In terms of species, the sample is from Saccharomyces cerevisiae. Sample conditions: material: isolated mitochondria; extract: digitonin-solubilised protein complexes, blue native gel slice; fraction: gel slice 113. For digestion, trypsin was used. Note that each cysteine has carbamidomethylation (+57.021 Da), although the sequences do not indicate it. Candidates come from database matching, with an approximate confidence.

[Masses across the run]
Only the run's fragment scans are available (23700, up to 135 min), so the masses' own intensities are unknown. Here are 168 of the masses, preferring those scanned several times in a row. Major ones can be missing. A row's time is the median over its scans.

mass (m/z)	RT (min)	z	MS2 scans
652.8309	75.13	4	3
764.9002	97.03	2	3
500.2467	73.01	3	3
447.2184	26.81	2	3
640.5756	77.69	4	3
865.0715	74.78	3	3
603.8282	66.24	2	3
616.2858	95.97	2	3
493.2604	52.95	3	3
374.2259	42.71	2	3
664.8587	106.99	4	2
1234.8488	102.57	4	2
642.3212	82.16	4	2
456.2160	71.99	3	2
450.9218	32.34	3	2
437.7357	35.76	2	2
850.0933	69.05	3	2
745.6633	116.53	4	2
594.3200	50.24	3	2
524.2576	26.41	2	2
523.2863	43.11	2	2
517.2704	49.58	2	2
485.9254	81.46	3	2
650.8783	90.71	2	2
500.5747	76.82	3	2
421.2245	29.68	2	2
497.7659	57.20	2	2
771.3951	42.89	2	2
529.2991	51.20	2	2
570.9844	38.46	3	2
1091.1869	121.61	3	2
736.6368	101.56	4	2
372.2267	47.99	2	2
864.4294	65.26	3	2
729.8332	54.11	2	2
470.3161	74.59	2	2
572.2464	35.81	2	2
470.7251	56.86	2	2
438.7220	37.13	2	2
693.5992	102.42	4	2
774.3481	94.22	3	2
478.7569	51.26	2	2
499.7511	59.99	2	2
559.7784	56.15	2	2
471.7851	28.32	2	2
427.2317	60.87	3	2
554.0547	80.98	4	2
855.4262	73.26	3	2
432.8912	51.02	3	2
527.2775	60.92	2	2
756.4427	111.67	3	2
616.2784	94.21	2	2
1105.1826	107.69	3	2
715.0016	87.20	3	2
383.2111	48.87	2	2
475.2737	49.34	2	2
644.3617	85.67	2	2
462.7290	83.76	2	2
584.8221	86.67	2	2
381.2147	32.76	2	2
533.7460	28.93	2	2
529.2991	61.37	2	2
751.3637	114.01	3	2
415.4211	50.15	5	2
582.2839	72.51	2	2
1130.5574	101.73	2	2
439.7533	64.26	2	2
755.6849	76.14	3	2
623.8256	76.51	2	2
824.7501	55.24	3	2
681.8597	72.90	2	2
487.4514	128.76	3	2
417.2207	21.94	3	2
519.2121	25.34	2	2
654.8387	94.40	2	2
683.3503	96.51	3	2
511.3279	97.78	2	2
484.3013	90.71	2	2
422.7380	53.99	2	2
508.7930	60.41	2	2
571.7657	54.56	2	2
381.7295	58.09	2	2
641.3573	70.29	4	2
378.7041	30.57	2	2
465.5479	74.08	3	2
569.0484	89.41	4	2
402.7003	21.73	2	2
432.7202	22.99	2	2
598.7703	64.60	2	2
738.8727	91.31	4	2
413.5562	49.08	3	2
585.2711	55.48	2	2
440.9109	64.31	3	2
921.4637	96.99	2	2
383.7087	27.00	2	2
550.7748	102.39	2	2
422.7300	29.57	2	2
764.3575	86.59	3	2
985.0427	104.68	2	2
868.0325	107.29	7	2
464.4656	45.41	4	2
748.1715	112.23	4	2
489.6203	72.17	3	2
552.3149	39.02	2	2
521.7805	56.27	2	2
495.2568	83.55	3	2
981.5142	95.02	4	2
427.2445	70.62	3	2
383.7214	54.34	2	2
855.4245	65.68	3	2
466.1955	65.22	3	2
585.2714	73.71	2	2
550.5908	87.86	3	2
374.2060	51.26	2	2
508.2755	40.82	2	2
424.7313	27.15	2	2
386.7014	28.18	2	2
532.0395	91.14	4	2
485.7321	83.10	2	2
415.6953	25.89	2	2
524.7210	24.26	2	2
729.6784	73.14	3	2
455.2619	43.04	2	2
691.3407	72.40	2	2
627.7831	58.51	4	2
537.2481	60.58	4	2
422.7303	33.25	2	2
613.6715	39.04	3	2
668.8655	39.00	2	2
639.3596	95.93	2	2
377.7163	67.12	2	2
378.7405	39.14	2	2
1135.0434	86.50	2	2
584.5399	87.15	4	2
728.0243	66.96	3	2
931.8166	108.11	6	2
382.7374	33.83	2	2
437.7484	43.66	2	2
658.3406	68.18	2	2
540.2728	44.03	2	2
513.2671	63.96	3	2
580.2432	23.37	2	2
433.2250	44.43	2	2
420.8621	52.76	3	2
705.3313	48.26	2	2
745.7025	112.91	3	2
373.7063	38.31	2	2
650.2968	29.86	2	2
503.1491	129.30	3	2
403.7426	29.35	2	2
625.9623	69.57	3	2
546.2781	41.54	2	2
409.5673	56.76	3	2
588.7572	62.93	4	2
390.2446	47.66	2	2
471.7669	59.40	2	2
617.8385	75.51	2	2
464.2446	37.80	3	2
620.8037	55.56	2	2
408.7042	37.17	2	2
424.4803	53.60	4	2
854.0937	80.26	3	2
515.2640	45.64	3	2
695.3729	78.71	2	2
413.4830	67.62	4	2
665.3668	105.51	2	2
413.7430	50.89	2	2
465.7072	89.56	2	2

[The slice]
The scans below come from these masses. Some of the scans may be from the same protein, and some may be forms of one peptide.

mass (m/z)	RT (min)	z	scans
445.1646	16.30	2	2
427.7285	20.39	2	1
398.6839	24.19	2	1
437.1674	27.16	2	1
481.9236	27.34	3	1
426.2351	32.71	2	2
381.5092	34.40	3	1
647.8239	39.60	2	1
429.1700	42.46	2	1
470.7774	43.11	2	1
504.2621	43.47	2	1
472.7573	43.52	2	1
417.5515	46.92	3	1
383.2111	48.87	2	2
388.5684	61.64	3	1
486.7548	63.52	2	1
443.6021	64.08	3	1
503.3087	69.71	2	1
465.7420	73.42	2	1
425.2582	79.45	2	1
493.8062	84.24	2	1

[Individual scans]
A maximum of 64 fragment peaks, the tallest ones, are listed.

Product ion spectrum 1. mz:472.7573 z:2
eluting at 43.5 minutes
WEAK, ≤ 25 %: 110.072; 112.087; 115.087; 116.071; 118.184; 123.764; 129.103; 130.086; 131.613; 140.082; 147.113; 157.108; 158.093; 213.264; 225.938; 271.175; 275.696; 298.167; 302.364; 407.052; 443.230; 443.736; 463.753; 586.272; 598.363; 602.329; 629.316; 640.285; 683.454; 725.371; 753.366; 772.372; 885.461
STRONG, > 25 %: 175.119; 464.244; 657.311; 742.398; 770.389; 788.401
Annotated peaks:
464.24  precursor-NH3++
175.12  y1
657.31  b5
788.40  y6
742.40  a6
770.39  b6
158.09  y1-NH3
586.27  b4
157.11  y1-H2O
602.33  y5
112.09  imm. R-NH3
629.32  a5
640.29  b5-NH3
271.18  y2-NH3
753.37  b6-NH3
463.75  precursor-H2O++
Hits:
1. RWENALR 99%
Source protein: Respiratory supercomplex factor 2, mitochondrial (RCF2, P53721)

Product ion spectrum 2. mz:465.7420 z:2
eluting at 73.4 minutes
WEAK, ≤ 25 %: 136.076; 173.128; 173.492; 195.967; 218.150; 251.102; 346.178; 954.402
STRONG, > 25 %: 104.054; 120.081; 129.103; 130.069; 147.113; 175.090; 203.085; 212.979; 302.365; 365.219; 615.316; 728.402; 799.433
Annotated peaks: no assignments
Hits: unknown

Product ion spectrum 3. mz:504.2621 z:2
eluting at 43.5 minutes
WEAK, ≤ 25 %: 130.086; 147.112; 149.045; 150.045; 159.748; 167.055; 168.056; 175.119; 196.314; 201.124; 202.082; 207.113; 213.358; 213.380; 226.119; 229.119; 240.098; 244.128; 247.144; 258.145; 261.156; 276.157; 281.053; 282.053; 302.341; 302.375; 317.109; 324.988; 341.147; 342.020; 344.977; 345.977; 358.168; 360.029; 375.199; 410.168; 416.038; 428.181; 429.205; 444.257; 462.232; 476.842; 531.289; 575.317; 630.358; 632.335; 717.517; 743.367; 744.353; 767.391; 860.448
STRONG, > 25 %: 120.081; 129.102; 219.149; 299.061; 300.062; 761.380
Annotated peaks:
120.08  imm. F
219.15  a2
761.38  y7
129.10  y1-H2O
462.23  y4
632.34  y6
247.14  b2
743.37  y7-H2O
261.16  y2
201.12  int. LS
258.15  int. GLS
860.45  y8
744.35  y7-NH3
147.11  y1
229.12  int. VE
375.20  y3
130.09  y1-NH3
575.32  y5
202.08  int. SN
244.13  y2-NH3
Hits:
1. FVEGLSNNK 99%
Source protein: Respiratory supercomplex factor 2, mitochondrial (RCF2, P53721)

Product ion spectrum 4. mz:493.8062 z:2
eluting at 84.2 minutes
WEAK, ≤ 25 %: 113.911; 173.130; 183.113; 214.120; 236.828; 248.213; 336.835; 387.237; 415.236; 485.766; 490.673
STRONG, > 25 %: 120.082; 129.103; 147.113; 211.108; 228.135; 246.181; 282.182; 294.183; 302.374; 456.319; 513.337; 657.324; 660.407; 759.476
Annotated peaks:
228.14  b2
513.34  y5
660.41  y6
120.08  imm. F
147.11  y1
759.48  y7
129.10  y1-H2O
211.11  b2-NH3
456.32  y4
246.18  y2
415.24  int. FGPI
214.12  int. NV
Hits:
1. LNVFGPIVK 99%
Source protein: Inhibitory regulator protein BUD2/CLA2 (BUD2, P33314)

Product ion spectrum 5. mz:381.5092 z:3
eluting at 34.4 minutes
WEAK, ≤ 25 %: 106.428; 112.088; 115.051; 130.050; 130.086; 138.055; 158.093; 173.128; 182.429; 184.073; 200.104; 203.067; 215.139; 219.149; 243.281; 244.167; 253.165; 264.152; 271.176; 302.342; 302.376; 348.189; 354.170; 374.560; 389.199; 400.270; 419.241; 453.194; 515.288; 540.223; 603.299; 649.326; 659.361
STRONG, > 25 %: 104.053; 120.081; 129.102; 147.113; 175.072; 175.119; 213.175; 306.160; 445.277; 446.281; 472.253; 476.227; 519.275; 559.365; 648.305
Annotated peaks:
472.25  b4
476.23  y4-CH4SO
175.12  y1
306.16  y2
104.05  imm. M
540.22  y4
158.09  y1-NH3
453.19  y3
389.20  y3-CH4SO
603.30  b5
112.09  imm. R-NH3
253.17  b2-NH3
Hits:
1. IRSDMSM[+15.9949]MR 90%
2. IRSDMSMM[+15.9949]R 10%
The doubt is over which residue is modified.
Source protein: Cytochrome b-c1 complex subunit 1, mitochondrial (COR1, P07256)

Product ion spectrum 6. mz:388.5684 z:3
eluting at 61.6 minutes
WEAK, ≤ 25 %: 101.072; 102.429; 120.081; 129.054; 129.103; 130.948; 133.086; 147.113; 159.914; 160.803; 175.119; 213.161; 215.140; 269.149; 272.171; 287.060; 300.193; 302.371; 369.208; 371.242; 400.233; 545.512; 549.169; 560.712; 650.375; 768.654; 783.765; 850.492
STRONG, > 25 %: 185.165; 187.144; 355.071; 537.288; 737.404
Annotated peaks:
187.14  a2
737.40  y6
185.17  int. LV-CO
537.29  y4
215.14  b2
269.15  y4++
369.21  y6++
650.38  y5
175.12  y1
101.07  imm. Q
850.49  y7
213.16  int. LV
400.23  y3
272.17  y2
300.19  int. VLS
Hits:
1. TLVLSIHQPR 99%
Source protein: Probable ATP-dependent permease (ADP1, P25371)

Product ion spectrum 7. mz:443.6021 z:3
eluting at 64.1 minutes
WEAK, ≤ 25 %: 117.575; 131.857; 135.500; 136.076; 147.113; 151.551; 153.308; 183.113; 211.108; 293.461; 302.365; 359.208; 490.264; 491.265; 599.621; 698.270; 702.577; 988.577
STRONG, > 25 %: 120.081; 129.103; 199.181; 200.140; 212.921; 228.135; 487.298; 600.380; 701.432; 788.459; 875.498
Annotated peaks:
875.50  y8
200.14  int. LN-CO
487.30  y4
228.14  int. LN
788.46  y7
199.18  a2
129.10  y1-H2O
600.38  y5
701.43  y6
988.58  y9
147.11  y1
Hits:
1. ILNLSSTISRPK 90%
2. INLLSSTISRPK 10%
Two adjacent residues could be the other way round.
Source protein: Inhibitory regulator protein BUD2/CLA2 (BUD2, P33314)

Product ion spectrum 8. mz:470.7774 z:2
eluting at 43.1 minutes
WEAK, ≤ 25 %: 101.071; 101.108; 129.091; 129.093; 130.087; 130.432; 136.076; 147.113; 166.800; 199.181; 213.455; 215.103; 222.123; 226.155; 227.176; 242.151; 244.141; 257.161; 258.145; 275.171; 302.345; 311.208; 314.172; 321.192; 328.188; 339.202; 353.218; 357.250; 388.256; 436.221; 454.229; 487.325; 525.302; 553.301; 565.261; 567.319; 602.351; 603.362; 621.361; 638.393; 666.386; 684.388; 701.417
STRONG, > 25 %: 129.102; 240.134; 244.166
Annotated peaks:
244.17  y4++
129.10  y1-H2O
240.13  b2
147.11  y1
602.35  y5
339.20  b3
701.42  y6
258.15  y2-NH3
553.30  b5
275.17  y2
130.09  y1-NH3
454.23  b4
222.12  b2-H2O
388.26  y3
321.19  b3-H2O
257.16  y2-H2O
487.33  y4
314.17  int. VDV
525.30  a5
101.07  imm. Q
666.39  b6
242.15  int. IQ
328.19  int. DVI
436.22  b4-H2O
311.21  a3
215.10  int. VD
684.39  y6-NH3
101.11  imm. K
Hits:
1. [-17.0265]-QKVDVIQK 99%
Source protein: Large ribosomal subunit protein uL4m (YML6, P51998)

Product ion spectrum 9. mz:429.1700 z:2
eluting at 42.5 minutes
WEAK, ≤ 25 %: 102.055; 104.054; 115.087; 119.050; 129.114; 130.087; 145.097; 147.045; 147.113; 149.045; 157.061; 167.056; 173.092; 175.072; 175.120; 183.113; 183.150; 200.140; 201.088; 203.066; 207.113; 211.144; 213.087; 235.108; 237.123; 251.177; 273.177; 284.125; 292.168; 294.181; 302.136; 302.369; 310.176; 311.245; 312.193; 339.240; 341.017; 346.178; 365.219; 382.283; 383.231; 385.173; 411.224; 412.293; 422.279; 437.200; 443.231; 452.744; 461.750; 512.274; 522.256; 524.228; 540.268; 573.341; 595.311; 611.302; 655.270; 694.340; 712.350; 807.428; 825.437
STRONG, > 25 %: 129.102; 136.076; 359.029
Annotated peaks:
524.23  y4
655.27  y5
104.05  imm. M
175.07  a2
437.20  y3
175.12  y1
203.07  b2
129.11  imm. R
Hits:
1. SDMSMMR 90%
Source protein: Cytochrome b-c1 complex subunit 1, mitochondrial (COR1, P07256)

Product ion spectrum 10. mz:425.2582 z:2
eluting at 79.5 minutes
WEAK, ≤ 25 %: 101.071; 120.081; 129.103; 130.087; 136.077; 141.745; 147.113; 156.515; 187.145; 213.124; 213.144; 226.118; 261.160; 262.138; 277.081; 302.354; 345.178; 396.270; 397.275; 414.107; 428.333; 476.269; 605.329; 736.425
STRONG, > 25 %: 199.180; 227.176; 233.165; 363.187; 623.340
Annotated peaks:
199.18  a2
623.34  y5
363.19  y3
233.17  int. LF-CO
227.18  b2
262.14  y2
147.11  y1
120.08  imm. F
476.27  y4
129.10  y1-H2O
261.16  int. LF
736.43  y6
130.09  y1-NH3
345.18  y3-H2O
605.33  y5-H2O
Hits:
1. LLFITDK 99%
Source protein: Large ribosomal subunit protein uL4m (YML6, P51998)

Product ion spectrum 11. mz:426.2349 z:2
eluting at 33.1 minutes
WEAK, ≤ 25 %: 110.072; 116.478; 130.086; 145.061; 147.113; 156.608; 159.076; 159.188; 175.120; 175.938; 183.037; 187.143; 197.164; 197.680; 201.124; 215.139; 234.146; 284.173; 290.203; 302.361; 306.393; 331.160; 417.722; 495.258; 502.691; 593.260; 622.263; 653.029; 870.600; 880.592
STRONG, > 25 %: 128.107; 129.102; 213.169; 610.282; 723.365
Annotated peaks:
129.10  y1-H2O
723.37  y6
610.28  y5
417.72  precursor-NH3++
495.26  y4
147.11  y1
130.09  y1-NH3
234.15  y2
593.26  y5-NH3
331.16  y3-NH3
Hits:
1. KLDFNSK 99%
Source protein: Inhibitory regulator protein BUD2/CLA2 (BUD2, P33314)

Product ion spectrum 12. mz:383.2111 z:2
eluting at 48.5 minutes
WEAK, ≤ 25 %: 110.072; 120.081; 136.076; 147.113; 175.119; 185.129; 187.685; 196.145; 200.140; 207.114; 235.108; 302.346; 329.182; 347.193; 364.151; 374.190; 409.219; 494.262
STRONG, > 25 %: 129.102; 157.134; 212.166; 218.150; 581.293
Annotated peaks:
157.13  a2
581.29  y5
129.10  y1-H2O
218.15  y2
207.11  int. SF-CO
120.08  imm. F
235.11  int. SF
147.11  y1
185.13  b2
329.18  y3-H2O
364.15  int. SFE
494.26  y4
347.19  y3
200.14  y2-H2O
Hits:
1. ALSFEAK 99%
Source protein: Probable ATP-dependent permease (ADP1, P25371)

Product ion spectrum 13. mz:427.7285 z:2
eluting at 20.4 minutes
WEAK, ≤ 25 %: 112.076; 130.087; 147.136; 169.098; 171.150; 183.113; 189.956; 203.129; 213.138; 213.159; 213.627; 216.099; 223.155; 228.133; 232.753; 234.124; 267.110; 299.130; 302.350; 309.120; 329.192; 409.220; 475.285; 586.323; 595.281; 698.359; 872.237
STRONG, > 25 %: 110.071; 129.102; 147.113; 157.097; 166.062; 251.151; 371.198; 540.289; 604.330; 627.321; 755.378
Annotated peaks:
755.38  y8
157.10  b2
129.10  a2
627.32  y6
540.29  y5
329.19  y3
698.36  y7
409.22  y4-NH3
228.13  b3
213.63  y4++
216.10  int. GAS
Hits:
1. VGASNPPGR 99%
Source protein: Large ribosomal subunit protein uL4m (YML6, P51998)

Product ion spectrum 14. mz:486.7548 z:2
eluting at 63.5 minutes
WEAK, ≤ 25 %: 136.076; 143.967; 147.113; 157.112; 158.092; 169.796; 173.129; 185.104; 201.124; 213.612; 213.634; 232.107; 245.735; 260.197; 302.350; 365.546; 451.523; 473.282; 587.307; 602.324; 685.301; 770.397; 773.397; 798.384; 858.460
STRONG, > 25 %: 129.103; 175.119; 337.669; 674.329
Compared with scan 1, the neutral mass is about 28.00 Da heavier. Recurring here: that scan's y1 and y5. Moved by the same mass: scan 1's b5 to 685.30, b6 to 798.38.
Annotated peaks:
175.12  y1
685.30  b5
770.40  y6-H2O
158.09  y1-NH3
602.32  y5
473.28  y4
798.38  b6
185.10  b1
157.11  a1
Hits:
1. [+27.9949]-RWENALR 75%
2. something else 25%
Source protein: Respiratory supercomplex factor 2, mitochondrial (RCF2, P53721), if the peptide is right

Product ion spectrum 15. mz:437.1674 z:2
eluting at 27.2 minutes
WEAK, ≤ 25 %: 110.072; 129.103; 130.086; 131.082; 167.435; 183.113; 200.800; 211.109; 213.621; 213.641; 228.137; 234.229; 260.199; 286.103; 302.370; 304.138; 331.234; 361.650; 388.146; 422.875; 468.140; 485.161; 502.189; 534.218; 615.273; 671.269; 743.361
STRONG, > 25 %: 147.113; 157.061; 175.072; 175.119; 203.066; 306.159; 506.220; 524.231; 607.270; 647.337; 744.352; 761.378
Against scan 9, this peptide measures about 15.99 Da heavier. The peaks in common include scan 9's b2, y1 and y4. Shifted by that mass: scan 9's y5 to 671.27.
Annotated peaks:
524.23  y4
607.27  y5-CH4SO
203.07  b2
175.12  y1
506.22  y4-H2O
175.07  a2
306.16  y2
671.27  y5
286.10  b3-CH4SO
Hits:
1. SDM[+15.9949]SMMR 95%
Source protein: Cytochrome b-c1 complex subunit 1, mitochondrial (COR1, P07256)
Further peaks fit a co-eluting peptide: INSNDAIK (2+), giving y1 147.11, y2 260.20, y3 331.23, b6 615.27, y6 647.34, y7 761.38

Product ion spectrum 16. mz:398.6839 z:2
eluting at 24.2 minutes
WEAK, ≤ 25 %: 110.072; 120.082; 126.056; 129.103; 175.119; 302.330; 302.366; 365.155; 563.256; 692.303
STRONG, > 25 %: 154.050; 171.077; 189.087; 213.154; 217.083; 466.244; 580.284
Annotated peaks:
580.28  y5
189.09  a2
466.24  y4
217.08  b2
120.08  imm. F
563.26  y5-NH3
175.12  y1
692.30  y6-NH3
Hits:
1. SENGFSR 95%
Source protein: Large ribosomal subunit protein uL4m (YML6, P51998)

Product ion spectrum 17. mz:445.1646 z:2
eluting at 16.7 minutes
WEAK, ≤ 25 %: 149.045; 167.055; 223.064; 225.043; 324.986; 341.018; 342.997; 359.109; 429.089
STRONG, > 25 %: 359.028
Annotated peaks: no assignments
Hits:
1. SDM[+15.9949]SM[+15.9949]MR 25%
2. SDM[+15.9949]SMM[+15.9949]R 20%
3. SDMSM[+15.9949]M[+15.9949]R 15%
4. something else 40%
The doubt is over which residue is modified.
Source protein: Cytochrome b-c1 complex subunit 1, mitochondrial (COR1, P07256), if the peptide is right

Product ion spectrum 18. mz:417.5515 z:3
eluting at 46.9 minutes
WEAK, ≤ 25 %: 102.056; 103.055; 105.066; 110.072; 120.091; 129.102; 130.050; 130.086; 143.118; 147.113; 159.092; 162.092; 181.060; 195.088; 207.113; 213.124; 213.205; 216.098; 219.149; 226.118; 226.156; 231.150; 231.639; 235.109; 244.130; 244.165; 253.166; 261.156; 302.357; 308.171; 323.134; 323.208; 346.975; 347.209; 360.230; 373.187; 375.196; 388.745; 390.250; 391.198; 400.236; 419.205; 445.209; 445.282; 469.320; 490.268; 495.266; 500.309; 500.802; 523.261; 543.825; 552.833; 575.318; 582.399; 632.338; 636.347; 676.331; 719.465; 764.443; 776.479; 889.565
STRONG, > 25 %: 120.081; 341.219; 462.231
Relative to scan 3, the neutral mass is about 243.12 Da heavier. The peaks in common include scan 3's y1, y2, y3, y4, y5 and y6. Shifted by that mass: scan 3's b2 to 490.27 (b4 here).
Annotated peaks:
120.08  imm. F
462.23  y4
129.10  y1-H2O
391.20  b3
261.16  y2
102.06  imm. E
632.34  y6
147.11  y1
490.27  b4
373.19  b3-H2O
244.13  b2
676.33  b6
375.20  y3
575.32  y5
226.12  b2-H2O
130.09  y1-NH3
445.21  y4-NH3
Hits:
1. DKFVEGLSNNK 99%
Source protein: Respiratory supercomplex factor 2, mitochondrial (RCF2, P53721)

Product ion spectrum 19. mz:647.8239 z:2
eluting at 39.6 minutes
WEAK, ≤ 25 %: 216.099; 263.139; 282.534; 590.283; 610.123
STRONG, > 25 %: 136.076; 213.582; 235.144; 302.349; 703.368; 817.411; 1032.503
Annotated peaks:
1032.50  y9
235.14  a2
136.08  imm. Y
817.41  y7
703.37  y6
263.14  b2
590.28  y5
216.10  int. SQ
Hits:
1. YVSQNLNETAR 90%
Source protein: Inhibitory regulator protein BUD2/CLA2 (BUD2, P33314)

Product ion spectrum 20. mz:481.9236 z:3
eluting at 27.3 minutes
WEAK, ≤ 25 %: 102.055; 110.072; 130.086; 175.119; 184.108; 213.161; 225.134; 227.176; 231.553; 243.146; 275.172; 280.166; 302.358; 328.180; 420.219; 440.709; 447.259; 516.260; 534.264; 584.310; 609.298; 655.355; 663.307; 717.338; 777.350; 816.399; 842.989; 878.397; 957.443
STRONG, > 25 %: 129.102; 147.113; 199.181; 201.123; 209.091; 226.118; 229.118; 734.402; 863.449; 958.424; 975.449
Annotated peaks:
975.45  y9
199.18  a2
958.42  y9-NH3
534.26  y5
420.22  y4
227.18  b2
777.35  y7
275.17  b5-NH3++
175.12  y1
957.44  y9-H2O
609.30  y11++
102.06  imm. E
663.31  y6
878.40  y8
Hits:
1. LLNKPTNENSSAR 99%
Source protein: Inhibitory regulator protein BUD2/CLA2 (BUD2, P33314)

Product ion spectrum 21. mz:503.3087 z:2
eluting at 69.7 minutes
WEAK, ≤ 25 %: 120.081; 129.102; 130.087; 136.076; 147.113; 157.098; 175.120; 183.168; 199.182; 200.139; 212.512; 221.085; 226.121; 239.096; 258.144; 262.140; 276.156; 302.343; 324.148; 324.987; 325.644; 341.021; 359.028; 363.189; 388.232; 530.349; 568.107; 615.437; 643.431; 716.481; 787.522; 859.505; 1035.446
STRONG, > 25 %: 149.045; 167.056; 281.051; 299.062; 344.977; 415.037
Compared with scan 10, this peptide measures about 156.10 Da heavier. Shared peaks include that scan's y1, y2 and y3.
Annotated peaks:
147.11  y1
129.10  y1-H2O
859.51  b7
130.09  y1-NH3
615.44  a5
643.43  b5
262.14  y2
530.35  b4
363.19  y3
120.08  imm. F
Hits:
1. RLLFITDK 95%
Source protein: Large ribosomal subunit protein uL4m (YML6, P51998)

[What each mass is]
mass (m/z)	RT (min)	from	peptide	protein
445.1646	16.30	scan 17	SDM[+15.9949]SM[+15.9949]MR (only a guess)	COR1, if the peptide is right
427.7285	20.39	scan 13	VGASNPPGR	YML6
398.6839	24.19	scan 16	SENGFSR	YML6
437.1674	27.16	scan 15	SDM[+15.9949]SMMR	COR1
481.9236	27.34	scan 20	LLNKPTNENSSAR	BUD2
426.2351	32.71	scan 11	KLDFNSK	BUD2
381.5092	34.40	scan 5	IRSDMSM[+15.9949]MR (site uncertain)	COR1
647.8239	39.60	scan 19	YVSQNLNETAR	BUD2
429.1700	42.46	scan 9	SDMSMMR	COR1
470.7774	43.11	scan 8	[-17.0265]-QKVDVIQK	YML6
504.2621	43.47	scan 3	FVEGLSNNK	RCF2
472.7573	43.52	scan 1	RWENALR	RCF2
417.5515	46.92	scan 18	DKFVEGLSNNK	RCF2
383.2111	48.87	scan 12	ALSFEAK	ADP1
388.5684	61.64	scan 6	TLVLSIHQPR	ADP1
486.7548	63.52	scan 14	[+27.9949]-RWENALR (uncertain)	RCF2, if the peptide is right
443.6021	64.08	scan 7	ILNLSSTISRPK	BUD2
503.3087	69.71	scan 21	RLLFITDK	YML6
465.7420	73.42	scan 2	unassigned	-
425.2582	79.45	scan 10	LLFITDK	YML6
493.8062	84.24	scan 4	LNVFGPIVK	BUD2

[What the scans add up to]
- Scans 1, 3 and 18: 3 peptides of Respiratory supercomplex factor 2, mitochondrial (RCF2, P53721). These scans cover residues 106-116 and 187-193 of its 224 residues. Scan 14 may belong here too.
- Scans 4, 7, 11, 19 and 20: 5 peptides of Inhibitory regulator protein BUD2/CLA2 (BUD2, P33314). These scans cover residues 173-181, 696-706, 757-775 and 982-994 of its 1104 residues.
- Scans 5, 9 and 15: 2 peptides of Cytochrome b-c1 complex subunit 1, mitochondrial (COR1, P07256). These scans cover residues 448-456 of its 457 residues. Scan 17 may belong here too.
- Scans 6 and 12: 2 peptides of Probable ATP-dependent permease (ADP1, P25371). These scans cover residues 495-501 and 582-591 of its 1049 residues.
- Scans 8, 10, 13, 16 and 21: 5 peptides of Large ribosomal subunit protein uL4m (YML6, P51998). These scans cover residues 87-102, 220-227 and 241-248 of its 286 residues.